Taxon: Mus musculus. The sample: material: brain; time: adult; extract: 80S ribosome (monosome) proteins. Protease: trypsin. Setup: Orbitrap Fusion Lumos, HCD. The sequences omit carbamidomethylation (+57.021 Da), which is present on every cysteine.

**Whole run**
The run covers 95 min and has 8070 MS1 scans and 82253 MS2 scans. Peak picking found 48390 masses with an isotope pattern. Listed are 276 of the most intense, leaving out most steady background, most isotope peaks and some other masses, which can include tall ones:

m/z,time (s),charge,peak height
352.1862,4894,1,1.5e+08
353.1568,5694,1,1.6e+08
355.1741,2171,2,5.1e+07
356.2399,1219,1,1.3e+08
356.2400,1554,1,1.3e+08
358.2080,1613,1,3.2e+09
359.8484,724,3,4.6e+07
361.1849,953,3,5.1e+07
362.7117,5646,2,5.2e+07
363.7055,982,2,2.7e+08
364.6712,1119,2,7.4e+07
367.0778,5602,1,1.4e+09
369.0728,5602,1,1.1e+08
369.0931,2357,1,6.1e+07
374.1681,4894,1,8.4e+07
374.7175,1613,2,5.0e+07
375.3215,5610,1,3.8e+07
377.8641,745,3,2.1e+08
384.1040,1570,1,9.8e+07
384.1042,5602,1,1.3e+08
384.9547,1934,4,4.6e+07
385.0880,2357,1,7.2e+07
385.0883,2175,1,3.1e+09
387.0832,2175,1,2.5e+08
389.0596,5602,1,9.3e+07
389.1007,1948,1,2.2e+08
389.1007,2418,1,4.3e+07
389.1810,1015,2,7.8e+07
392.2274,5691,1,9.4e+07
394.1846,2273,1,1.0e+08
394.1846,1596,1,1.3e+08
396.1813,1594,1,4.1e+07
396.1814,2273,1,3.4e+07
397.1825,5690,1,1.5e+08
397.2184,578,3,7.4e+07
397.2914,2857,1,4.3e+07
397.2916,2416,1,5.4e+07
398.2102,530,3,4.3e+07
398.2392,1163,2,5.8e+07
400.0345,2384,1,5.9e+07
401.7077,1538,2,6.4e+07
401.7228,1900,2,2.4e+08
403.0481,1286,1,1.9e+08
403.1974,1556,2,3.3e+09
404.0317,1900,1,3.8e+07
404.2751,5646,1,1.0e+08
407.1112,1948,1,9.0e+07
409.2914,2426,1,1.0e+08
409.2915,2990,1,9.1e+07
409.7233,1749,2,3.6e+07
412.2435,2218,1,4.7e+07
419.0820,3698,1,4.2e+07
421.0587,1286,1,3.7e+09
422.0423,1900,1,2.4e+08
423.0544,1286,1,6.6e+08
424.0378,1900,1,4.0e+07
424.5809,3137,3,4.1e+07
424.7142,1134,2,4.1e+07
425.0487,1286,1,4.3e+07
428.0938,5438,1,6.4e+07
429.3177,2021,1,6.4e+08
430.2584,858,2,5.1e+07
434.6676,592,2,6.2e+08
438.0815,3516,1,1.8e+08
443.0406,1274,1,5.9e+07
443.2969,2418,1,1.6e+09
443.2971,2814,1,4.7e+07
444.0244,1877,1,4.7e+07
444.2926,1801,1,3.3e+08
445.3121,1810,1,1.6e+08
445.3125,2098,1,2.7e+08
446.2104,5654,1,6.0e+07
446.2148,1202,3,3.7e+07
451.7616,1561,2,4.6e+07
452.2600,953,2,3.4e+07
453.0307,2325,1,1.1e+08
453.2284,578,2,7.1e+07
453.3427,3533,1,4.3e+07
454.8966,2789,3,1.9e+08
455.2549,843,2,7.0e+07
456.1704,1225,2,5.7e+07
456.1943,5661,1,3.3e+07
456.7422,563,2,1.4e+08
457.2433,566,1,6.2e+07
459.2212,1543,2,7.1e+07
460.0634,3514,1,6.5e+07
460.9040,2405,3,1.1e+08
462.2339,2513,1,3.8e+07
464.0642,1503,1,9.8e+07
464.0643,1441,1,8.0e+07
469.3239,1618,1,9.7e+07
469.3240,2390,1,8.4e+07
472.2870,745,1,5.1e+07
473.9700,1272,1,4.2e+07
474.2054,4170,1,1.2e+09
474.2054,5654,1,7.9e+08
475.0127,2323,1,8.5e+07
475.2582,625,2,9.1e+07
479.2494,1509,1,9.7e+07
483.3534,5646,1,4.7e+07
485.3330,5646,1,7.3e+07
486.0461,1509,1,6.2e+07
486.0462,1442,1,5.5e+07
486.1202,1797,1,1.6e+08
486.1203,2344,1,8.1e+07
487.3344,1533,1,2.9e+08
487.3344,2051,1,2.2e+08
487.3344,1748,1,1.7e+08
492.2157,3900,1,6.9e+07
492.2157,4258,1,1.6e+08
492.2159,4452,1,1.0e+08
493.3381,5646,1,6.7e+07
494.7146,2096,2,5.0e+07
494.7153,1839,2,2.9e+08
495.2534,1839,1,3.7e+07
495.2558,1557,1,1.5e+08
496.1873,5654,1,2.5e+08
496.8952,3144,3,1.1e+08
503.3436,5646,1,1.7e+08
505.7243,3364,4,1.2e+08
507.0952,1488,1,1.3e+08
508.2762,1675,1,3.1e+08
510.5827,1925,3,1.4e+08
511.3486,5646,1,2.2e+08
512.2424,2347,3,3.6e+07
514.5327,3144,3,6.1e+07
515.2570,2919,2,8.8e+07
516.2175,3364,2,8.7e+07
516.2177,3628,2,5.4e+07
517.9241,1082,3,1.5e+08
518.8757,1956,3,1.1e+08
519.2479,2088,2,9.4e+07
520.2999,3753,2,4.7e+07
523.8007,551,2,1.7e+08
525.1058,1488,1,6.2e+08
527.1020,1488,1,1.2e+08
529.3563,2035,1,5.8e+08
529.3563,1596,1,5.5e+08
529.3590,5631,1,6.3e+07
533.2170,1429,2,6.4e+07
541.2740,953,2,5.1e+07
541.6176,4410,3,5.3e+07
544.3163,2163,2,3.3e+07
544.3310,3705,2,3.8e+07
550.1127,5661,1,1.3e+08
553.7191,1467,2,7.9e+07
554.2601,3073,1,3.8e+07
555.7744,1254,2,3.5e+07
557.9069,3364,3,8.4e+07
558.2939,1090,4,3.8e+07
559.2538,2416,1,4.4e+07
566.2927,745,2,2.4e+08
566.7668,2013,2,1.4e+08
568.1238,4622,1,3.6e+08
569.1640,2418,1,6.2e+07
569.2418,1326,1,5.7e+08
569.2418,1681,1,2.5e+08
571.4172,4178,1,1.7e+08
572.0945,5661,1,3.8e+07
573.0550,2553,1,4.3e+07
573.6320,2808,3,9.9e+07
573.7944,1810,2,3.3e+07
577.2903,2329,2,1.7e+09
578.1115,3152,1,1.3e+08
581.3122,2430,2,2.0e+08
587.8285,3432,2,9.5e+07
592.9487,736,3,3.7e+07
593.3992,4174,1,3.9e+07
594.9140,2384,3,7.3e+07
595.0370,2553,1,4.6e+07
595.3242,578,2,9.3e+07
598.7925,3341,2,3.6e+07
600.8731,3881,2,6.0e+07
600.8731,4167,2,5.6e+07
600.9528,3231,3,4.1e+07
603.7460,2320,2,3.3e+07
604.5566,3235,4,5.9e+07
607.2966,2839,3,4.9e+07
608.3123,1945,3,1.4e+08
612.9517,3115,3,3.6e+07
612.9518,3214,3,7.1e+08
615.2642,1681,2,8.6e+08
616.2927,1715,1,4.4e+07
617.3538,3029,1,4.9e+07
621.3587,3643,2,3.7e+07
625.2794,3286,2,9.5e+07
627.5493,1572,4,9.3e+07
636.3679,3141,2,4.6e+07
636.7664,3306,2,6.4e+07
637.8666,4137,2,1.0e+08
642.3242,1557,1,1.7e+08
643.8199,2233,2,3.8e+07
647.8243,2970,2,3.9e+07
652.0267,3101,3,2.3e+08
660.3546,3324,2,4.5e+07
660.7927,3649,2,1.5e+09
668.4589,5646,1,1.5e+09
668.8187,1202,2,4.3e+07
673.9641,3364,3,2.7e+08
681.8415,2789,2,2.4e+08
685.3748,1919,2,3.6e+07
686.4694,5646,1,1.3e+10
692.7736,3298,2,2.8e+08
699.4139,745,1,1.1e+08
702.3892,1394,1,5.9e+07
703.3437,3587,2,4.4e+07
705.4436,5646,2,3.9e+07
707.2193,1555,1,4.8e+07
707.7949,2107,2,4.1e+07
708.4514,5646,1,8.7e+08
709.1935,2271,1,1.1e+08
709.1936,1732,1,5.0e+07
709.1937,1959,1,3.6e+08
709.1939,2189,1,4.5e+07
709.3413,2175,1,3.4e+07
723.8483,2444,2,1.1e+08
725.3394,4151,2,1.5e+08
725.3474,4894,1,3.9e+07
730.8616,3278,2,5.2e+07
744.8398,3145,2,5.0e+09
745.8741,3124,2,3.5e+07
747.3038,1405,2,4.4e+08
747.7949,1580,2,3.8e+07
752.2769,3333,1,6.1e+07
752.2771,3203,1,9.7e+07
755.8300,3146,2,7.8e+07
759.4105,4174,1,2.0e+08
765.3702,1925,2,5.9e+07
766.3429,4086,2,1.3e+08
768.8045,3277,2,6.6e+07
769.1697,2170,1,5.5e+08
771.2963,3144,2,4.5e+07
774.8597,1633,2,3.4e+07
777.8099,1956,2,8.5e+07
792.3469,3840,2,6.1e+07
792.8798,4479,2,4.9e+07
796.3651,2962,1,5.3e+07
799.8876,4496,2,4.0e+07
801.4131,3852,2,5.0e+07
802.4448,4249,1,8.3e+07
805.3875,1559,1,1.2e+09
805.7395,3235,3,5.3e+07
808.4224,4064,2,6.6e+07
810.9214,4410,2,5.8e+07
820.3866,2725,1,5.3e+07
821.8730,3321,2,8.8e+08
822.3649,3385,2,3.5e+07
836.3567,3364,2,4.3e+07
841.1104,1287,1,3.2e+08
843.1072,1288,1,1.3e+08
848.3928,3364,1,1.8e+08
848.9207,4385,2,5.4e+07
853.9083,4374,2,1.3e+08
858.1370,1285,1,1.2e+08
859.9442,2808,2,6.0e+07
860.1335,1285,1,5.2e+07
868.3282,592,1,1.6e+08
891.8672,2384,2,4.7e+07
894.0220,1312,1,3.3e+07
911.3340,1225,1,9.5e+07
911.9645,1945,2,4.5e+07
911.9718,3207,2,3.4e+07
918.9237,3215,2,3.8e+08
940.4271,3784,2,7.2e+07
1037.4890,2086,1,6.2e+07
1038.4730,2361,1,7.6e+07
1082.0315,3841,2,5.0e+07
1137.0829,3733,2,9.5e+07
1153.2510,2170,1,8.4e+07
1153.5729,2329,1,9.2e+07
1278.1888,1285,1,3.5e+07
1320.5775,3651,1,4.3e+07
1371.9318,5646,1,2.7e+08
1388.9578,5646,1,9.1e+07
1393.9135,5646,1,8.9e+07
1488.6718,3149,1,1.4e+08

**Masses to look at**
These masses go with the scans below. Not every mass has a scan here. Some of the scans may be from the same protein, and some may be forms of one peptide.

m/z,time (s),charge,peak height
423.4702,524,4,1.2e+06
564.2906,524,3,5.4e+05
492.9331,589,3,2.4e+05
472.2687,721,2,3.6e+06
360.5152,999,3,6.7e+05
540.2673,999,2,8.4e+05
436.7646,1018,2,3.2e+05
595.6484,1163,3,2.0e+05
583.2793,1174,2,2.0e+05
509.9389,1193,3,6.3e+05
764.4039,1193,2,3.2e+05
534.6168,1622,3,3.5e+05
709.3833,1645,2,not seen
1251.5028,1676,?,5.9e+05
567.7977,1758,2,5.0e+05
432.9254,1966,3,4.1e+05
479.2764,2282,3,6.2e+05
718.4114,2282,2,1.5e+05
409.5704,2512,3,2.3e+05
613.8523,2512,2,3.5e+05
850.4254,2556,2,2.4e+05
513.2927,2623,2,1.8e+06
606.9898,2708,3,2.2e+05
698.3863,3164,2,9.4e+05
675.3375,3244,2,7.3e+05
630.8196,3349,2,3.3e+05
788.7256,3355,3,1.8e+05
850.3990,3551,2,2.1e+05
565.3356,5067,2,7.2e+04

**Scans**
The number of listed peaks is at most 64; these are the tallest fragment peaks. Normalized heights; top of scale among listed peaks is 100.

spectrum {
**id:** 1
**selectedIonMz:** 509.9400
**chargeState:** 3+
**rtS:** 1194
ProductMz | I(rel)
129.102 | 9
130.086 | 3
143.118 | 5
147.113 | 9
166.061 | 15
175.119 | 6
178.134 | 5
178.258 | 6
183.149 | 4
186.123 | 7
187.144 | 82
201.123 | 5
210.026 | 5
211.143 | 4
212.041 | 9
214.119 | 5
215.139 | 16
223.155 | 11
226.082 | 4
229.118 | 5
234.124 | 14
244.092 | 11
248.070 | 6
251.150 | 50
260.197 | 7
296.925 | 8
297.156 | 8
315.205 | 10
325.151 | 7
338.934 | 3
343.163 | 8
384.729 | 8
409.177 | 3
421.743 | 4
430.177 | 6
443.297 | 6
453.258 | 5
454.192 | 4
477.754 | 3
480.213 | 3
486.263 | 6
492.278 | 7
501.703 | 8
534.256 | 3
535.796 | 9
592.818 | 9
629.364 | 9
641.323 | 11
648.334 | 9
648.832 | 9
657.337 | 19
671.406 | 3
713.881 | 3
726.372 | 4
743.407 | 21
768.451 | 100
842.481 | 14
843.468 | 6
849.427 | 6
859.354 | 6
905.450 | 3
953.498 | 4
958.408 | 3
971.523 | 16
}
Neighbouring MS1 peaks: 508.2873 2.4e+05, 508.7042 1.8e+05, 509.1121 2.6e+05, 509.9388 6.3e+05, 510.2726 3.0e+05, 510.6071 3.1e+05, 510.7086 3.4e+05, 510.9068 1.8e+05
Peptide candidates: {"TLENVEVNGEKPAK": "firm, 99%"}
From: Peptidyl-prolyl cis-trans isomerase D (Ppid, Q9CR16)
Peak identities: 147.113 is y1 +K, 315.205 is y3 +PA, 443.297 is y4 +K, 629.364 is y6 +GE, 743.407 is y7 +N, 842.481 is y8 +V, 421.743 is y8^2, 971.523 is y9 +E, 486.263 is y9^2, 535.796 is y10^2 +V, 592.818 is y11^2 +N, 657.337 is y12^2 +E, 713.881 is y13^2 +L, 215.139 is b2 +TL, 129.102 is y1-18, 130.086 is y1-17, 201.123 is y2-17, 726.372 is y7-17, 953.498 is y9-18, 477.754 is y9-17^2, 648.334 is y12-18^2, 648.832 is y12-17^2, 187.144 is a2, 325.151 is int(ENV-18), 343.163 is int(ENV)

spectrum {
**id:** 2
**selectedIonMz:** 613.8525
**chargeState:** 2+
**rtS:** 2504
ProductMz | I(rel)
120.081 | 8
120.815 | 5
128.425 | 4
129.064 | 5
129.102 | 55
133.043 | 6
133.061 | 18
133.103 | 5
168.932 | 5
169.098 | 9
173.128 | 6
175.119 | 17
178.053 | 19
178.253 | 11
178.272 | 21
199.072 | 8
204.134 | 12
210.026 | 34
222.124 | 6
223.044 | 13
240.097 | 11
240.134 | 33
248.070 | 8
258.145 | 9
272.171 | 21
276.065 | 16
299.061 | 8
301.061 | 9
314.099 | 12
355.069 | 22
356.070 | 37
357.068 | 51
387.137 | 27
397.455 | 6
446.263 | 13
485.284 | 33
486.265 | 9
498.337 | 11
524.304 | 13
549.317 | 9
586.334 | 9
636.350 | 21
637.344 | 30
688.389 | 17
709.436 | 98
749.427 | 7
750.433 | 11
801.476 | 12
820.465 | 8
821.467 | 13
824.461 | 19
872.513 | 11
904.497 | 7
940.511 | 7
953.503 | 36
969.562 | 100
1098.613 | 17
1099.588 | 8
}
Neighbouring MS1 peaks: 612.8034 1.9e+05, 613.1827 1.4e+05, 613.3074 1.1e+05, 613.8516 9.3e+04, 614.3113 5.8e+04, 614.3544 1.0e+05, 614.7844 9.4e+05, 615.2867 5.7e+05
Peptide candidates: {"KEPALLELEGK": "firm, 99%"}
From: Adenylyl cyclase-associated protein 1 (Cap1, P40124)
Peak identities: 204.134 is y2 +GK, 446.263 is y4 +LE, 688.389 is y6 +LE, 801.476 is y7 +L, 872.513 is y8 +A, 969.562 is y9 +P, 485.284 is y9^2, 1098.613 is y10 +E, 258.145 is b2 +KE, 129.102 is y1-18, 240.134 is b2-18
Apparently also in the isolation window: EQM(+15.99)AISGGFIR (2+, m/z 612.80): 175.119 is y1, 549.317 is y5, 636.350 is y6, 749.427 is y7, 820.465 is y8

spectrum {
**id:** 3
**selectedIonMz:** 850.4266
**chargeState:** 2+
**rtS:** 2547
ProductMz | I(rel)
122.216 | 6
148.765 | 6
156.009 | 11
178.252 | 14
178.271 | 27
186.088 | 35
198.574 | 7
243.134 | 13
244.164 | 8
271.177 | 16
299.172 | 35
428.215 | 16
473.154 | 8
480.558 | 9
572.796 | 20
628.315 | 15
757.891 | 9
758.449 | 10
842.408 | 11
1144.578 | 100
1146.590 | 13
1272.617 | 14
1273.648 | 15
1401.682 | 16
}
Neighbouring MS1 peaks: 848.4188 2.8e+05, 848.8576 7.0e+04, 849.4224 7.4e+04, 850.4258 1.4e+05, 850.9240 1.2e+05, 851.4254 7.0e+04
Peptide candidates: {"(+43.01)-AALEQPCEGSLTRPK": "tentative, 40%"}
From: Complexin-2 (Cplx2, P84086), if the peptide is right
Peak identities: 244.164 is y2 +PK, 758.449 is y7, 1144.578 is y10 +PCE, 572.796 is y10^2, 1272.617 is y11 +Q, 1401.682 is y12 +E, 757.891 is y13^2 +L, 186.088 is b2 +(+43.01)-AA, 299.172 is b3 +L, 428.215 is b4 +E, 628.315 is y11-17^2, 271.177 is a3, 243.134 is int(LE)

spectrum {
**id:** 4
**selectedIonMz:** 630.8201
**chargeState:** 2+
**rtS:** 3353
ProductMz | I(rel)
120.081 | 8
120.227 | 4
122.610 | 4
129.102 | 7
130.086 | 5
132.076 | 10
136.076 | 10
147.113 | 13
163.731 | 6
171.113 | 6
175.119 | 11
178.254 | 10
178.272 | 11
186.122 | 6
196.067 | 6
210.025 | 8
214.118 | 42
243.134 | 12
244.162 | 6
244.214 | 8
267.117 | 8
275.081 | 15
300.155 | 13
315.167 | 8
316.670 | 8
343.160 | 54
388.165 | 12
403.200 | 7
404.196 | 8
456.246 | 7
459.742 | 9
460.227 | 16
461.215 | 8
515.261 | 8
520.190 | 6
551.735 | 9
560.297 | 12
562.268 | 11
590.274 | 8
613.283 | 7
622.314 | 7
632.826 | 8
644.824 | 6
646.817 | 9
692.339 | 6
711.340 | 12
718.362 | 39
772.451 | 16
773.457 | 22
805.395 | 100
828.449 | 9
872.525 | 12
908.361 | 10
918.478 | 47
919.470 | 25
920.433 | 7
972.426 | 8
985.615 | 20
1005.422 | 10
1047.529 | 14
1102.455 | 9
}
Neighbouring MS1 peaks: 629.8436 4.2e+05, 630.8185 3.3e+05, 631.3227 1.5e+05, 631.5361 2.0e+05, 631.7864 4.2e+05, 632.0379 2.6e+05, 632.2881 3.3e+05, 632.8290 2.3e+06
Peptide candidates: {"(+43.01)-GLEISGTFTHR": "good, 85%"}
From: AP-2 complex subunit beta (Ap2b1, Q9DBG3)
Peak identities: 175.119 is y1 +R, 560.297 is y4 +FTH, 718.362 is y6 +GT, 805.395 is y7 +S, 403.200 is y7^2, 918.478 is y8 +I, 459.742 is y8^2, 1047.529 is y9 +E, 214.118 is b2 +(+43.01)-GL, 343.160 is b3 +E, 456.246 is b4 +I, 515.261 is y9-18^2, 186.122 is a2, 315.167 is a3, 622.314 is p-17^2, 243.134 is int(LE), 120.081 is imm F

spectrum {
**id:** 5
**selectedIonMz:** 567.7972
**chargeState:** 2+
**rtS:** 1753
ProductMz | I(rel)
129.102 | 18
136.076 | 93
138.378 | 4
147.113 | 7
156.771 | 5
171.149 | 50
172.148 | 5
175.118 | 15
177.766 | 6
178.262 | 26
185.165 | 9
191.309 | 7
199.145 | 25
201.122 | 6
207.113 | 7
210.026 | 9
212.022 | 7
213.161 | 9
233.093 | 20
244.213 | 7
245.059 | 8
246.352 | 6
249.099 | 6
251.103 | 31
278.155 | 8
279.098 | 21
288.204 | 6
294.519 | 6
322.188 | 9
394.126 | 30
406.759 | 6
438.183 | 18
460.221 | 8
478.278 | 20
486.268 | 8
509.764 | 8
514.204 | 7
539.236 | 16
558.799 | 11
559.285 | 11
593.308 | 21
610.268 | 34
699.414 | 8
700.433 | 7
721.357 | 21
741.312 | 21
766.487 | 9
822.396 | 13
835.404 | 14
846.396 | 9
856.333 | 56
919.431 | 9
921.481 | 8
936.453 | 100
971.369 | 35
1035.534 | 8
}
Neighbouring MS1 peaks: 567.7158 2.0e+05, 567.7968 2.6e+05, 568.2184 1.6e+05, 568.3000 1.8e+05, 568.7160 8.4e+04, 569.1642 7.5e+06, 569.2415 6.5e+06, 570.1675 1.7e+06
Peptide candidates: {"VVTNQDGVFR": "firm, 99%"}
From: Phosphatidylinositol-3-phosphatase SAC1 (Sacm1l, Q9EP69)
Peak identities: 175.118 is y1 +R, 322.188 is y2 +F, 478.278 is y4 +GV, 593.308 is y5 +D, 721.357 is y6 +Q, 835.404 is y7 +N, 936.453 is y8 +T, 1035.534 is y9 +V, 199.145 is b2 +VV, 919.431 is y8-17, 460.221 is y8-17^2, 171.149 is a2, 558.799 is p-18^2, 559.285 is p-17^2
Apparently also in the isolation window: YDDMATCMK (2+, m/z 567.72): 147.113 is y1, 278.155 is y2, 279.098 is b2, 394.126 is b3, 438.183 is y3, 539.236 is y4, 610.268 is y5, 741.312 is y6, 856.333 is y7, 971.369 is y8

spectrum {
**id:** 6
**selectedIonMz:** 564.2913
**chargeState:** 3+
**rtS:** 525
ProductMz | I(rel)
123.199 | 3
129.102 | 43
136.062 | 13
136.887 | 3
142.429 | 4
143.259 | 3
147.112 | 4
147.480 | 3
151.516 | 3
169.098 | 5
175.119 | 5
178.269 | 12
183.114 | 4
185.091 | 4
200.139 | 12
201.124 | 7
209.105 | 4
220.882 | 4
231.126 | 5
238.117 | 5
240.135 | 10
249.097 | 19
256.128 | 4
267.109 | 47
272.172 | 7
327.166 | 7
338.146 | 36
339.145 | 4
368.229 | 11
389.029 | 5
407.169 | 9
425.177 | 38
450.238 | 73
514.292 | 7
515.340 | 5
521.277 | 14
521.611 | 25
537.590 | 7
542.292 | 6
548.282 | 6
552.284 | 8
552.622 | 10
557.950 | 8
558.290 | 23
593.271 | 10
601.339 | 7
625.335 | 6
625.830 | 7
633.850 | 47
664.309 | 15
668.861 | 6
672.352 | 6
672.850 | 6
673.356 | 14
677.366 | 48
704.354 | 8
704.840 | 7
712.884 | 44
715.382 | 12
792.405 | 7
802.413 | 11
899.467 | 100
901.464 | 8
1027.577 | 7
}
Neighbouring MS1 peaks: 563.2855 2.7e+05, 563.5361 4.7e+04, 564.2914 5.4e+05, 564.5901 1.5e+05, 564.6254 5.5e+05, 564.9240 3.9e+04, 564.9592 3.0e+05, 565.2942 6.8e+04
Peptide candidates: {"(+42.01)-SHASPAAKPSNSKNPR": "firm, 99%"}
From: Peptidyl-prolyl cis-trans isomerase D (Ppid, Q9CR16)
Peak identities: 175.119 is y1 +R, 272.172 is y2 +P, 601.339 is y5 +SKN, 715.382 is y6 +N, 802.413 is y7 +S, 899.467 is y8 +P, 450.238 is y8^2, 1027.577 is y9 +K, 514.292 is y9^2, 633.850 is y12^2 +PAA, 677.366 is y13^2 +S, 712.884 is y14^2 +A, 521.277 is y15^3 +H, 267.109 is b2 +(+42.01)-SH, 338.146 is b3 +A, 425.177 is b4 +S, 593.271 is b6 +PA, 664.309 is b7 +A, 792.405 is b8 +K, 625.335 is y12-17^2, 668.861 is y13-17^2, 249.097 is b2-18, 407.169 is b4-18, 558.290 is p-18^3, 169.098 is int(PA), 185.091 is int(SP), 200.139 is int(AK), 209.105 is int(HA), 238.117 is int(ASP-18), 240.135 is int(PAA), 256.128 is int(ASP), 327.166 is int(ASPA), 368.229 is int(PAAK), 521.611 is y15^3 M+1

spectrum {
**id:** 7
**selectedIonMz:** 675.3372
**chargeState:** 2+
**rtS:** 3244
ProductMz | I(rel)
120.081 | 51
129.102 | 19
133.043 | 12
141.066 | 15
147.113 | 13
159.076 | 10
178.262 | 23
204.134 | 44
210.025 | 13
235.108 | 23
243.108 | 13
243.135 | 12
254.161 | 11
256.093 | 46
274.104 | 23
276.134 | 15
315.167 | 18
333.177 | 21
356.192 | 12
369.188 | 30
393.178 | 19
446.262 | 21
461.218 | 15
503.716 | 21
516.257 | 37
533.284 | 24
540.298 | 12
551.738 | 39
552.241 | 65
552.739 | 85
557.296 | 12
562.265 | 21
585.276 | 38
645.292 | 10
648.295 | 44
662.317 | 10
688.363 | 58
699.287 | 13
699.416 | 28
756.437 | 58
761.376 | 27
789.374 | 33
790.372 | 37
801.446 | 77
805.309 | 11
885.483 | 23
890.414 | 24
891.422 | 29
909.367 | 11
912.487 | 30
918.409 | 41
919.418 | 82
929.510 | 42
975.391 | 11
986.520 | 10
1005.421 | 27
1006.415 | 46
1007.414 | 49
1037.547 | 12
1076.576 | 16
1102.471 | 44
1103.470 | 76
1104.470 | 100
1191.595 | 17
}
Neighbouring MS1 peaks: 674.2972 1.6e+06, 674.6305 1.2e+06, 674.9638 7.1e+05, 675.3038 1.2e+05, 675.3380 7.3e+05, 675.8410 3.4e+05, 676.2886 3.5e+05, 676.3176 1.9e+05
Peptide candidates: {"GTDFQLNQLEGK": "firm, 99%"}
From: Serotransferrin (Tf, Q921I1)
Peak identities: 147.113 is y1 +K, 204.134 is y2 +G, 333.177 is y3 +E, 446.262 is y4 +L, 688.363 is y6 +NQ, 801.446 is y7 +L, 929.510 is y8 +Q, 1076.576 is y9 +F, 1191.595 is y10 +D, 159.076 is b2 +GT, 274.104 is b3 +D, 662.317 is b6 +FQL, 129.102 is y1-18, 315.167 is y3-18, 557.296 is y5-17, 912.487 is y8-17, 141.066 is b2-18, 256.093 is b3-18, 645.292 is b6-17, 356.192 is int(QLN), 120.081 is imm F

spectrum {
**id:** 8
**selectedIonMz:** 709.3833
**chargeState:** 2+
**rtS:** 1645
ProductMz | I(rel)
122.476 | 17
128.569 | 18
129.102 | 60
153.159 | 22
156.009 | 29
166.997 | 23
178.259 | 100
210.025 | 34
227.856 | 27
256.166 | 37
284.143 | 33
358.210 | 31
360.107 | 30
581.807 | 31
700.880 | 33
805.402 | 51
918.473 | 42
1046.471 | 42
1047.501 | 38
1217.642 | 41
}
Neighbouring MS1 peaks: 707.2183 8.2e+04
Peptide candidates: {"AKGLEISGTFTHR picked at isotope +1": "good, 85%"}
From: AP-2 complex subunit beta (Ap2b1, Q9DBG3)
Peak identities: 805.402 is y7, 918.473 is y8 +I, 1047.501 is y9 +E, 1217.642 is y11 +GL

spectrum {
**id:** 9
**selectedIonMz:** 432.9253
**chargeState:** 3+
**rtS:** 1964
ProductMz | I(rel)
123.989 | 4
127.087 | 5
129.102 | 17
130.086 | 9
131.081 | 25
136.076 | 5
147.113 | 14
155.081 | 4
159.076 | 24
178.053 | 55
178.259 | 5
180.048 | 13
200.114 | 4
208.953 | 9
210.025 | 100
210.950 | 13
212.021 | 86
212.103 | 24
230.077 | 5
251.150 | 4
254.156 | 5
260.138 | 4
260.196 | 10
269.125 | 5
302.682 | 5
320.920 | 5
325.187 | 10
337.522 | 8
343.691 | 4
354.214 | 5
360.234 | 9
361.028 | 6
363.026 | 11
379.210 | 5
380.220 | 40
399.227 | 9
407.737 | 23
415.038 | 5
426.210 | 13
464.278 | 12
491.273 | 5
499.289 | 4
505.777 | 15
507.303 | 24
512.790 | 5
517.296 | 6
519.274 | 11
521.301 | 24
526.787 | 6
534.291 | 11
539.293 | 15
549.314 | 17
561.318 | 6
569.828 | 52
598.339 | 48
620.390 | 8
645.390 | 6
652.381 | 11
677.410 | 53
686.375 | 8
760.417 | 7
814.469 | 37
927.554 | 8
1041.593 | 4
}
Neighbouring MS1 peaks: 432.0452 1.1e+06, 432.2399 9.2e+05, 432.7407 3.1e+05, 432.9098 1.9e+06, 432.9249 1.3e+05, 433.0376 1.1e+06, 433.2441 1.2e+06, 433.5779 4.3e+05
Peptide candidates: no reliable match

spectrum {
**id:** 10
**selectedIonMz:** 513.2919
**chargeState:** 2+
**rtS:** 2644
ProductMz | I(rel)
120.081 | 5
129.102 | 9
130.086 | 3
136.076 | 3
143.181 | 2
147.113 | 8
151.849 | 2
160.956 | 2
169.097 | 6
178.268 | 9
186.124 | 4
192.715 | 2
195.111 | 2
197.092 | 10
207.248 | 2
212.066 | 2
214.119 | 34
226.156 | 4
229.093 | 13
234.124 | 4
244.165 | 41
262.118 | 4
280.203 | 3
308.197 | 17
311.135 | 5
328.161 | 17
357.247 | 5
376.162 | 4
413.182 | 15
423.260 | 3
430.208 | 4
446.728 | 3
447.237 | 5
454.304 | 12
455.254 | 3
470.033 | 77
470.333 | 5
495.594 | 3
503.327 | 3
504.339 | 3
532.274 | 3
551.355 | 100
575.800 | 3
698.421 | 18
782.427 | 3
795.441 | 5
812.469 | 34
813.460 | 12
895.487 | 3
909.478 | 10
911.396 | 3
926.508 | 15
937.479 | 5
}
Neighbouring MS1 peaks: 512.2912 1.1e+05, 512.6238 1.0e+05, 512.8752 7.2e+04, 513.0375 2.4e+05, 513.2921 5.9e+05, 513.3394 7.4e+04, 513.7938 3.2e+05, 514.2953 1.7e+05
Peptide candidates: {"VNNFPPLPK": "firm, 99%"}
From: Secretory carrier-associated membrane protein 5 (Scamp5, Q9JKD3)
Peak identities: 147.113 is y1 +K, 244.165 is y2 +P, 357.247 is y3 +L, 454.304 is y4 +P, 551.355 is y5 +P, 698.421 is y6 +F, 812.469 is y7 +N, 926.508 is y8 +N, 214.119 is b2 +VN, 328.161 is b3 +N, 782.427 is b7, 129.102 is y1-18, 130.086 is y1-17, 226.156 is y2-18, 795.441 is y7-17, 909.478 is y8-17, 197.092 is b2-17, 311.135 is b3-17, 186.124 is a2, 195.111 is int(PP), 229.093 is int(NN), 234.124 is int(NF-28), 262.118 is int(NF), 308.197 is int(PPL), 376.162 is int(NNF), 120.081 is imm F

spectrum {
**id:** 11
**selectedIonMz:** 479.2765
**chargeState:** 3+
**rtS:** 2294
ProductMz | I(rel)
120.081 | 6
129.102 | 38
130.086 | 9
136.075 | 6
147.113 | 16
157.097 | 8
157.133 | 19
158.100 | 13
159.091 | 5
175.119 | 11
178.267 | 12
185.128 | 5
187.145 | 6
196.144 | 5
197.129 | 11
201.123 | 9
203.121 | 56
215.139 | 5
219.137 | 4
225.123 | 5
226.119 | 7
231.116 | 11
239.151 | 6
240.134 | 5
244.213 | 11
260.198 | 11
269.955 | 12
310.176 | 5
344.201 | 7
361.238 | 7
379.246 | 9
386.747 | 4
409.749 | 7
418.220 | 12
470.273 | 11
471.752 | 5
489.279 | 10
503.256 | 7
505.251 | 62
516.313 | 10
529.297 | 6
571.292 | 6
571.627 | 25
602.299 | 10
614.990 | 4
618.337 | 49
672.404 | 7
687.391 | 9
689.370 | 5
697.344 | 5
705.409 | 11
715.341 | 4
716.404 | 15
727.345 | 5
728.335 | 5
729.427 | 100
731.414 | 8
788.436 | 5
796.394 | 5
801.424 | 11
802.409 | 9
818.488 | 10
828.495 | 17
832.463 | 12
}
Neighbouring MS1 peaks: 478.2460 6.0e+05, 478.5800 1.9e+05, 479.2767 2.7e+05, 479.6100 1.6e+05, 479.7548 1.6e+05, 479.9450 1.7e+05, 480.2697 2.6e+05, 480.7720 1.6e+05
Peptide candidates: {"KIHPQTIISGWR": "firm, 99%"}
From: T-complex protein 1 subunit beta (Cct2, P80314)
Peak identities: 175.119 is y1 +R, 418.220 is y3 +GW, 505.251 is y4 +S, 618.337 is y5 +I, 731.414 is y6 +I, 832.463 is y7 +T, 529.297 is y9^2 +PQ, 379.246 is b3 +KIH, 705.409 is b6 +PQT, 818.488 is b7 +I, 409.749 is b7^2, 361.238 is b3-18, 687.391 is b6-18, 344.201 is b6-18^2, 159.091 is imm W
Apparently also in the isolation window: MVGGVLVER (2+, m/z 480.27): 231.116 is b2, 516.313 is y4, 672.404 is y6, 729.427 is y7, 828.495 is y8

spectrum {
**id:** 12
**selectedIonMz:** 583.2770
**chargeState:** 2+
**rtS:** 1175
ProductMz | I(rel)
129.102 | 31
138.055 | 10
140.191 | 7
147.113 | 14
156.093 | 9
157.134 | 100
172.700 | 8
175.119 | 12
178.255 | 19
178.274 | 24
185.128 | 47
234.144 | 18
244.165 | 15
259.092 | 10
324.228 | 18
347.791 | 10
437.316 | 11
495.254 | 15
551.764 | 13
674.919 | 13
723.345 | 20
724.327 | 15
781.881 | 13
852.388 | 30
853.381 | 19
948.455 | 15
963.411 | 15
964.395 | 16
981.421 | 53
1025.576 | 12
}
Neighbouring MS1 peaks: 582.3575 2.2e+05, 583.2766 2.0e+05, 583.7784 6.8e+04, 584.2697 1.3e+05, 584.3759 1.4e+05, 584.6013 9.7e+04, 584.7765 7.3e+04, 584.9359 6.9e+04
Peptide candidates: {"AIEENNNFSK": "good, 85%", "ALEENNNFSK": "speculative, 15%"}
From: Stathmin (Stmn1, P54227) (or a close relative)
Peak identities (first sequence): 147.113 is y1 +K, 234.144 is y2 +S, 495.254 is y4 +NF, 723.345 is y6 +NN, 852.388 is y7 +E, 981.421 is y8 +E, 185.128 is b2 +AI, 129.102 is y1-18, 963.411 is y8-18, 964.395 is y8-17, 157.134 is a2, 259.092 is int(EE)

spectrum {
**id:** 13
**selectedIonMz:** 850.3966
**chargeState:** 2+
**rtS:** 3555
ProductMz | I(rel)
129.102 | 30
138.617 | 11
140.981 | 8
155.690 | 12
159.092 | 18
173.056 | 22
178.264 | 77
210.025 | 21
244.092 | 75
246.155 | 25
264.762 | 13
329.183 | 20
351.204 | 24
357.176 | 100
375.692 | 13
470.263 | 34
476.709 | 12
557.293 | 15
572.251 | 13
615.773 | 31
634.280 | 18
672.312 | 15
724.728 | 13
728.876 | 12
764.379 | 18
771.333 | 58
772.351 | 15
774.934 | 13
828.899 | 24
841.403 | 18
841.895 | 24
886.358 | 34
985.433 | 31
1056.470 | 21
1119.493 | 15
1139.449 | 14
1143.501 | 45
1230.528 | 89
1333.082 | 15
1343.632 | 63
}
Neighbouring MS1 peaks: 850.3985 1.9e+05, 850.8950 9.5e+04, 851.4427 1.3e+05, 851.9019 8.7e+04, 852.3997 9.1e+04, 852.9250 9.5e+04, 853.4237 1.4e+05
Peptide candidates: {"(+43.01)-EALLSSAVDHGSDEAR": "good, 90%"}
From: T-complex protein 1 subunit beta (Cct2, P80314)
Peak identities: 246.155 is y2 +AR, 634.280 is y6, 771.333 is y7 +H, 886.358 is y8 +D, 985.433 is y9 +V, 1056.470 is y10 +A, 1143.501 is y11 +S, 572.251 is y11^2, 1230.528 is y12 +S, 615.773 is y12^2, 1343.632 is y13 +L, 672.312 is y13^2, 764.379 is y15^2 +AL, 173.056 is b1 +(+43.01)-E, 244.092 is b2 +A, 357.176 is b3 +L, 470.263 is b4 +L, 557.293 is b5 +S, 329.183 is a3, 841.403 is p-18^2, 841.895 is p-17^2

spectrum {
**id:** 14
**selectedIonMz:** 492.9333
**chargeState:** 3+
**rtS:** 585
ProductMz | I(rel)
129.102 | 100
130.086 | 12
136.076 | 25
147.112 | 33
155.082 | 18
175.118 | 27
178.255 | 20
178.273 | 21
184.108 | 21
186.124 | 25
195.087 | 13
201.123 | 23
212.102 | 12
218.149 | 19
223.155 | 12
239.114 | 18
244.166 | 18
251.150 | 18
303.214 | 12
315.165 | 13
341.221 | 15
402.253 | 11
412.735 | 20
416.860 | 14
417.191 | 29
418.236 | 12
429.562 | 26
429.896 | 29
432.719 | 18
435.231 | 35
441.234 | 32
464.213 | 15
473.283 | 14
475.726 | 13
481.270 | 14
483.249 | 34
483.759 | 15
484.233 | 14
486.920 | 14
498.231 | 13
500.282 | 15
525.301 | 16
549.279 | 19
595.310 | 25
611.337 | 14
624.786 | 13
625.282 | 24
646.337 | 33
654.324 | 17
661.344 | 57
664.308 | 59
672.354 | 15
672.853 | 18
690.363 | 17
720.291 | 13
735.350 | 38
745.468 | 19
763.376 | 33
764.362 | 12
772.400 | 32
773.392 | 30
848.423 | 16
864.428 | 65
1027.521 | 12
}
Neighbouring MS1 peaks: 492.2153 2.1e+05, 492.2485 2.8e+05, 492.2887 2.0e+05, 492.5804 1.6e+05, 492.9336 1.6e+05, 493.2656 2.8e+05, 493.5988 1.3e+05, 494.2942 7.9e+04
Peptide candidates: {"GKINSITVDNCKK": "firm, 99%"}
From: Adenylyl cyclase-associated protein 1 (Cap1, P40124)
Peak identities: 147.112 is y1 +K, 549.279 is y4 +NCK, 664.308 is y5 +D, 763.376 is y6 +V, 864.428 is y7 +T, 432.719 is y7^2, 646.337 is y11^2, 186.124 is b2 +GK, 500.282 is b5 +INS, 129.102 is y1-18, 130.086 is y1-17, 315.165 is int(INS)

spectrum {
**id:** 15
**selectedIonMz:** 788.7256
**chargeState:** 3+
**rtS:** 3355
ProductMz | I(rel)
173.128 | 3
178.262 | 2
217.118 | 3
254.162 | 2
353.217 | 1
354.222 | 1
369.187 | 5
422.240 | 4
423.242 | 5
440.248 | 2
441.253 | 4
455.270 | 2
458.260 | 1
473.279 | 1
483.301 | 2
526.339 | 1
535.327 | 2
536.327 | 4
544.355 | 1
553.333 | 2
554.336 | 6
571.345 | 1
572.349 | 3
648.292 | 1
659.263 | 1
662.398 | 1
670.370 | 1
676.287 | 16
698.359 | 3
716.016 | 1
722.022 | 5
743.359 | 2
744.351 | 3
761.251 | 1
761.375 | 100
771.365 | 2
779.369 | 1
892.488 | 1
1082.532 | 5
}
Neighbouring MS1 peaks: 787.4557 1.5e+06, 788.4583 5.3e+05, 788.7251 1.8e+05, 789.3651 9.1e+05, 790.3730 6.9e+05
Peptide candidates: {"SLPELDRDKSDSETEGLVFAR": "tentative, 60%"}
From: a variant or close relative of Band 4.1-like protein 1 (Epb41l1, Q9Z2H5), if the peptide is right
Peak identities: 662.398 is y6, 892.488 is y8 +TE, 1082.532 is y19^2, 722.022 is y19^3, 173.128 is a2

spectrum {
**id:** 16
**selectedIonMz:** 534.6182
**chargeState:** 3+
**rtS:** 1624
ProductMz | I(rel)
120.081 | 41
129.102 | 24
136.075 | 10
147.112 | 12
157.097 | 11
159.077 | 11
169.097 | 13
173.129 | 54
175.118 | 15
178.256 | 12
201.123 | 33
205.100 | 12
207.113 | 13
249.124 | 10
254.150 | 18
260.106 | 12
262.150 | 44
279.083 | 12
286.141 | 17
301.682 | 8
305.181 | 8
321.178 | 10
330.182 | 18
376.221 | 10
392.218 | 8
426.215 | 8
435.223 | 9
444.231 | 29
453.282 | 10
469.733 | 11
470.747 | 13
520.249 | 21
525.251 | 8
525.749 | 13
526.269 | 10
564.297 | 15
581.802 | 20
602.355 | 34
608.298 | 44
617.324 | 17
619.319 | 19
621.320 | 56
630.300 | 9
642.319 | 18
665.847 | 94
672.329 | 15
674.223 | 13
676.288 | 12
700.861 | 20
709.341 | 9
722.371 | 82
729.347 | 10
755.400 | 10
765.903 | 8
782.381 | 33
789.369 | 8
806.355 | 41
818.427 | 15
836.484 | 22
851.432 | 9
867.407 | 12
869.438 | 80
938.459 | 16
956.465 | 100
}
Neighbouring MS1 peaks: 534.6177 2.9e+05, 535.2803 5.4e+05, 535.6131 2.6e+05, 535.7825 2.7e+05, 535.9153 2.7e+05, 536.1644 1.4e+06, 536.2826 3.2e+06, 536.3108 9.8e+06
Peptide candidates: {"ASLPASEKTDPLASSK": "firm, 99%"}
From: G protein-regulated inducer of neurite outgrowth 1 (Gprin1, Q3UNH4)
Peak identities: 147.112 is y1 +K, 321.178 is y3 +SS, 392.218 is y4 +A, 602.355 is y6 +PL, 301.682 is y6^2, 818.427 is y8 +TD, 581.802 is y11^2 +SEK, 617.324 is y12^2 +A, 665.847 is y13^2 +P, 444.231 is y13^3, 765.903 is y15^2 +SL, 159.077 is b2 +AS, 129.102 is y1-18, 254.150 is b3-18
Apparently also in the isolation window: ISFTGSTATGK (2+, m/z 535.28): 201.123 is b2, 305.181 is y3, 376.221 is y4, 564.297 is y6, 621.320 is y7, 722.371 is y8, 869.438 is y9, 956.465 is y10

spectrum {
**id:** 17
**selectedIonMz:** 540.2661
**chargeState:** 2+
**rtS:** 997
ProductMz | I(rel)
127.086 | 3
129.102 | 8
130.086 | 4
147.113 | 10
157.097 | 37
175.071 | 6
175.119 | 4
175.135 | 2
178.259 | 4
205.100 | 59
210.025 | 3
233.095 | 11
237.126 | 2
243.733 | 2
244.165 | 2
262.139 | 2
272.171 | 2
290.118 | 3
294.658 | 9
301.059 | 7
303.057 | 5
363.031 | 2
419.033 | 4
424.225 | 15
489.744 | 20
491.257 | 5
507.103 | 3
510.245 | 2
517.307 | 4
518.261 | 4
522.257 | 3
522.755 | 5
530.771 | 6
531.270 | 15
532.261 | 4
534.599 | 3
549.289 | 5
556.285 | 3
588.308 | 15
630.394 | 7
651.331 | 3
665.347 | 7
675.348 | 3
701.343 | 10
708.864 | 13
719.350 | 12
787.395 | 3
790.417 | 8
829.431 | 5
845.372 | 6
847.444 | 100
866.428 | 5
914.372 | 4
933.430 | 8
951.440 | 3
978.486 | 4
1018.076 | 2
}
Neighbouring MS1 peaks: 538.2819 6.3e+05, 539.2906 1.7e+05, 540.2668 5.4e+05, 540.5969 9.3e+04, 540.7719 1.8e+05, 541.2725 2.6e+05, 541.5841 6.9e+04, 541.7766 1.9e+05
Peptide candidates: {"TMGCIRVDK": "good, 90%"}
From: AP-2 complex subunit beta (Ap2b1, Q9DBG3) (or a close relative)
Peak identities: 147.113 is y1 +K, 262.139 is y2 +D, 517.307 is y4 +RV, 630.394 is y5 +I, 790.417 is y6 +C, 847.444 is y7 +G, 424.225 is y7^2, 978.486 is y8 +M, 489.744 is y8^2, 233.095 is b2 +TM, 290.118 is b3 +G, 933.430 is b8, 129.102 is y1-18, 130.086 is y1-17, 829.431 is y7-18, 205.100 is a2, 531.270 is p-18^2

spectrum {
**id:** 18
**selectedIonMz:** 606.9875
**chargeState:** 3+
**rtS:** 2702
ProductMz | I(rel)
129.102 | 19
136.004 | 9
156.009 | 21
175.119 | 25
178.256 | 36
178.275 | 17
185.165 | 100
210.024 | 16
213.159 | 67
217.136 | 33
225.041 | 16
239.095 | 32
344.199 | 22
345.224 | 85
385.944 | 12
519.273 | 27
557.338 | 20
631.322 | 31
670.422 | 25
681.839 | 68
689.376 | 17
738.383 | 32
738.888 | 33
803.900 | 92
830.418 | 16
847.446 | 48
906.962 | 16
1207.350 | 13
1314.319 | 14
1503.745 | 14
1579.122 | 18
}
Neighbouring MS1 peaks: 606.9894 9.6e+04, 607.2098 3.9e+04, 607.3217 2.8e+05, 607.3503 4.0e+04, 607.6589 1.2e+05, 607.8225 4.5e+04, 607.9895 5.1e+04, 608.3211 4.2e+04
Peptide candidates: {"VIMITGDNKGTAVAICR": "firm, 99%"}
From: Sarcoplasmic/endoplasmic reticulum calcium ATPase 2 (Atp2a2, O55143)
Peak identities: 175.119 is y1 +R, 519.273 is y4 +AIC, 689.376 is y6 +AV, 847.446 is y8 +GT, 631.322 is y12^2, 681.839 is y13^2 +T, 738.383 is y14^2 +I, 803.900 is y15^2 +M, 213.159 is b2 +VI, 344.199 is b3 +M, 830.418 is y8-17, 185.165 is a2, 738.888 is y14^2 M+1

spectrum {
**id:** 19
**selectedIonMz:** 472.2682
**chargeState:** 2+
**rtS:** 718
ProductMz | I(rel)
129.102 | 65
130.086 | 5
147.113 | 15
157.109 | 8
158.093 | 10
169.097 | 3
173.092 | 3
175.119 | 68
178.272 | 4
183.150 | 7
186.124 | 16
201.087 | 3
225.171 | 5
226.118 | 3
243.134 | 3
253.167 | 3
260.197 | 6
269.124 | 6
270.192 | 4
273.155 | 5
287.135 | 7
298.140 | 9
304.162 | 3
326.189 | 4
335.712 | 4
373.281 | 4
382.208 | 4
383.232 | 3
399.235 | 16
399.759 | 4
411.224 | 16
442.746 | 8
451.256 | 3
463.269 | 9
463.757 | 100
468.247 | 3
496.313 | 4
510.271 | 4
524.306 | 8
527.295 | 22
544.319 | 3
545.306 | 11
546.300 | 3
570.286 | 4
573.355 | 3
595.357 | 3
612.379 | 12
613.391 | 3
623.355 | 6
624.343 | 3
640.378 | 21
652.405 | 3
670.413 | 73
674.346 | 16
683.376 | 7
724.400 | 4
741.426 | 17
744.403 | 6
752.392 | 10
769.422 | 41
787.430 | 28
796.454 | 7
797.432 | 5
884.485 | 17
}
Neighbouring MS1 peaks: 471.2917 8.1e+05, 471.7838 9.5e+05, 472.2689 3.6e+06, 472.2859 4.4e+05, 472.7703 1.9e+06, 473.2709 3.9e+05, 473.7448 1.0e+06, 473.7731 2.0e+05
Peptide candidates: {"RLEQLER": "good, 90%"}
Peak identities: 175.119 is y1 +R, 304.162 is y2 +E, 545.306 is y4 +QL, 273.155 is y4^2, 674.346 is y5 +E, 787.430 is y6 +L, 270.192 is b2 +RL, 399.235 is b3 +E, 527.295 is b4 +Q, 640.378 is b5 +L, 769.422 is b6 +E, 157.109 is y1-18, 158.093 is y1-17, 287.135 is y2-17, 253.167 is b2-17, 382.208 is b3-17, 510.271 is b4-17, 623.355 is b5-17, 752.392 is b6-17, 612.379 is a5, 741.426 is a6, 463.269 is p-18^2, 463.757 is p-17^2, 243.134 is int(LE)

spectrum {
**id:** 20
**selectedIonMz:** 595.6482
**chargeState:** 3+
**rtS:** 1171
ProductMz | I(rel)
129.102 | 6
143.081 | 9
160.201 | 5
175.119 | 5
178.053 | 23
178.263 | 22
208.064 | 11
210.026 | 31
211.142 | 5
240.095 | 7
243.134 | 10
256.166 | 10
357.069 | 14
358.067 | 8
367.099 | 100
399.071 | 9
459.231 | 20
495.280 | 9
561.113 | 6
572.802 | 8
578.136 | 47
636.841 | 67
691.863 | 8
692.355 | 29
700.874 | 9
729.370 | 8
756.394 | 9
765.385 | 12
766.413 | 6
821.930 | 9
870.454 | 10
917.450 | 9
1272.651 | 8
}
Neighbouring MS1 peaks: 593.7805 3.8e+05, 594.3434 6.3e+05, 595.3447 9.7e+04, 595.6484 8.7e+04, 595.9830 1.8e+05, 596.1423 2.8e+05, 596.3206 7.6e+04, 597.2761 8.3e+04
Peptide candidates: {"AALEQPCEGSLTRPKK": "good, 90%"}
From: Complexin-2 (Cplx2, P84086)
Peak identities: 1272.651 is y11, 636.841 is y11^2, 700.874 is y12^2 +Q, 765.385 is y13^2 +E, 821.930 is y14^2 +L, 143.081 is b2 +AA, 256.166 is b3 +L, 129.102 is y1-18, 691.863 is y12-18^2, 692.355 is y12-17^2, 756.394 is y13-18^2

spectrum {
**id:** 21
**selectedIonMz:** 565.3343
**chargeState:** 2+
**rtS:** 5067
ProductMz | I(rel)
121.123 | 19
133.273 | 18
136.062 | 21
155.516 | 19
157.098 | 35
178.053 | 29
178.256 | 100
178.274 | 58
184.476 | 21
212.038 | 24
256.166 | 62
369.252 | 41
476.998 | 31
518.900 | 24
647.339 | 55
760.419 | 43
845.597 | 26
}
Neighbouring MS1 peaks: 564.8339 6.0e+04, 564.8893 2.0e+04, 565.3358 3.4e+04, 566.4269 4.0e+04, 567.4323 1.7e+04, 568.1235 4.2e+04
Peptide candidates: {"AALLERSRGR picked at isotope +1": "speculative, 35%"}
From: NEDD4-binding protein 1 (N4bp1, Q6A037), if the peptide is right
Peak identities: 760.419 is y6, 256.166 is b3 +AAL, 369.252 is b4 +L

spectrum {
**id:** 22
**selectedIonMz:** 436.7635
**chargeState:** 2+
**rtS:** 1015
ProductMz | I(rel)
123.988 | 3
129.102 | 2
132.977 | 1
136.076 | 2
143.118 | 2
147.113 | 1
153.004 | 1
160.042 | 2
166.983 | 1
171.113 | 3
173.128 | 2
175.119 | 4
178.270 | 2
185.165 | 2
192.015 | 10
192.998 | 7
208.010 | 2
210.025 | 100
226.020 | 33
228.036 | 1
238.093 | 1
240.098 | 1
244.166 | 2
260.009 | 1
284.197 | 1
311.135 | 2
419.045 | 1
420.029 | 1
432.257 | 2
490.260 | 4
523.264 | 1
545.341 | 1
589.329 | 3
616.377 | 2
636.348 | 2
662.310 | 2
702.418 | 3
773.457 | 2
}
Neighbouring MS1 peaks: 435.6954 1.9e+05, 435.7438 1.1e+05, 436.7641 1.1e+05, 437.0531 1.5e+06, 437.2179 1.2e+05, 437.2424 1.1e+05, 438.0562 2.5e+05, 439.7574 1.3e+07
Peptide candidates: {"VALVTGANK": "good, 90%"}
From: Carbonyl reductase [NADPH] 1 (Cbr1, P48758) (or a close relative)
Peak identities: 147.113 is y1 +K, 490.260 is y5, 589.329 is y6 +V, 702.418 is y7 +L, 773.457 is y8 +A, 171.113 is b2 +VA, 284.197 is b3 +L, 129.102 is y1-18, 143.118 is a2

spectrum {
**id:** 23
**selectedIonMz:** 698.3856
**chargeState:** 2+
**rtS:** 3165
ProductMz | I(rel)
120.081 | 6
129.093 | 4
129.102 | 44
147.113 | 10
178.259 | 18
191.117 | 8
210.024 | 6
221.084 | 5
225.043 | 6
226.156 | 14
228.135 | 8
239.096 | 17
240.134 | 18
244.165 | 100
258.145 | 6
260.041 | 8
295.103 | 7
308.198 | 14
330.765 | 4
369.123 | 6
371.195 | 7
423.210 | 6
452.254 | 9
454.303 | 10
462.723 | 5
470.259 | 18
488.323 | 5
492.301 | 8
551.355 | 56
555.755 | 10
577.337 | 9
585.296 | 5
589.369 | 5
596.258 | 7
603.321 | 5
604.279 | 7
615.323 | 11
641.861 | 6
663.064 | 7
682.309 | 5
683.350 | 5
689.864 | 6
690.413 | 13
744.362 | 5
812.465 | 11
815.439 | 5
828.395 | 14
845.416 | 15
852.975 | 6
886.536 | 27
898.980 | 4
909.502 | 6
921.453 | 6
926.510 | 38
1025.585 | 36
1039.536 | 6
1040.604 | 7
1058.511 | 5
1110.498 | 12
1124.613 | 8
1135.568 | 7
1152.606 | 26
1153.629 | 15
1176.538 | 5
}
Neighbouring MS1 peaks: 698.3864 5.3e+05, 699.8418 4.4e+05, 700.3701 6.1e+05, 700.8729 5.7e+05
Relative to scan 10, the neutral mass is about 370.19 Da heavier. The peaks in common include that scan's y1, y2, y4, y5, y7 and y8. Shifted by that mass: scan 10's b7 to 1152.606 (b10 here).
Peptide candidates: {"(+42.01)-AEKVNNFPPLPK": "firm, 99%"}
From: Secretory carrier-associated membrane protein 5 (Scamp5, Q9JKD3)
Peak identities: 147.113 is y1 +K, 244.165 is y2 +P, 454.303 is y4 +PL, 551.355 is y5 +P, 812.465 is y7 +NF, 926.510 is y8 +N, 1025.585 is y9 +V, 577.337 is y10^2 +K, 641.861 is y11^2 +E, 371.195 is b3 +(+42.01)-AEK, 470.259 is b4 +V, 845.416 is b7 +NNF, 423.210 is b7^2, 1152.606 is b10 +PPL, 129.102 is y1-18, 226.156 is y2-18, 452.254 is b4-18, 828.395 is b7-17, 1135.568 is b10-17, 1124.613 is a10, 689.864 is p-17^2, 240.134 is int(EK-18), 258.145 is int(EK), 308.198 is int(PPL), 120.081 is imm F
Apparently also in the isolation window: CDLHRLEEGPPVTTVLTR (3+, m/z 698.36): 589.369 is y5, 682.309 is b5, 690.413 is y6, 886.536 is y8, 1040.604 is y10, 1110.498 is b9

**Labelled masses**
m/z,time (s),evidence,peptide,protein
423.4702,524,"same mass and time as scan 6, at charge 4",(+42.01)-SHASPAAKPSNSKNPR,Ppid
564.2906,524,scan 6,(+42.01)-SHASPAAKPSNSKNPR,Ppid
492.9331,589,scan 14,GKINSITVDNCKK,Cap1
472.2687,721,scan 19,RLEQLER,-
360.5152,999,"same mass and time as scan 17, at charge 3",TMGCIRVDK,Ap2b1 (or a close relative)
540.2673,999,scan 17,TMGCIRVDK,Ap2b1 (or a close relative)
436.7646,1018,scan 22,VALVTGANK,Cbr1 (or a close relative)
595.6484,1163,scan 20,AALEQPCEGSLTRPKK,Cplx2
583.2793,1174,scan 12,AIEENNNFSK,Stmn1 (or a close relative)
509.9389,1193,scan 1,TLENVEVNGEKPAK,Ppid
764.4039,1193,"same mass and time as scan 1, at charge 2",TLENVEVNGEKPAK,Ppid
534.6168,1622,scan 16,ASLPASEKTDPLASSK,Gprin1
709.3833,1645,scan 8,AKGLEISGTFTHR picked at isotope +1,Ap2b1
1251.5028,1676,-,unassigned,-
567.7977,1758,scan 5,VVTNQDGVFR,Sacm1l
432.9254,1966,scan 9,unassigned,-
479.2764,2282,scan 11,KIHPQTIISGWR,Cct2
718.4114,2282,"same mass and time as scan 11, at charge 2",KIHPQTIISGWR,Cct2
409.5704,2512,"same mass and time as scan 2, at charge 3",KEPALLELEGK,Cap1
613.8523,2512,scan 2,KEPALLELEGK,Cap1
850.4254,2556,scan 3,(+43.01)-AALEQPCEGSLTRPK (only a guess),"Cplx2, if the peptide is right"
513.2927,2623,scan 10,VNNFPPLPK,Scamp5
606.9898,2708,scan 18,VIMITGDNKGTAVAICR,Atp2a2
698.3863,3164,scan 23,(+42.01)-AEKVNNFPPLPK,Scamp5
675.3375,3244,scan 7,GTDFQLNQLEGK,Tf
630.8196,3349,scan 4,(+43.01)-GLEISGTFTHR,Ap2b1
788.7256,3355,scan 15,SLPELDRDKSDSETEGLVFAR (uncertain),"a variant or close relative of Epb41l1, if the peptide is right"
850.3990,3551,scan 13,(+43.01)-EALLSSAVDHGSDEAR,Cct2
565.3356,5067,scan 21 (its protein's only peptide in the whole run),AALLERSRGR picked at isotope +1 (only a guess),"N4bp1, if the peptide is right (rests on one peptide)"

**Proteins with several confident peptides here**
- Scans 1 and 6: 2 peptides of Peptidyl-prolyl cis-trans isomerase D (Ppid, Q9CR16). These scans cover residues 2-17 and 161-174 of its 370 residues.
- Scans 2 and 14: 2 peptides of Adenylyl cyclase-associated protein 1 (Cap1, P40124). These scans cover residues 316-326 and 364-376 of its 474 residues.
- Scans 4, 8 and 17: 3 peptides of AP-2 complex subunit beta (Ap2b1, Q9DBG3). These scans cover residues 109-117 and 720-732 of its 937 residues. 1 of the peptides could also come from a close relative.
- Scans 10 and 23: 2 peptides of Secretory carrier-associated membrane protein 5 (Scamp5, Q9JKD3). These scans cover residues 2-13 of its 235 residues.
- Scans 11 and 13: 2 peptides of T-complex protein 1 subunit beta (Cct2, P80314). These scans cover residues 120-131 and 139-154 of its 535 residues.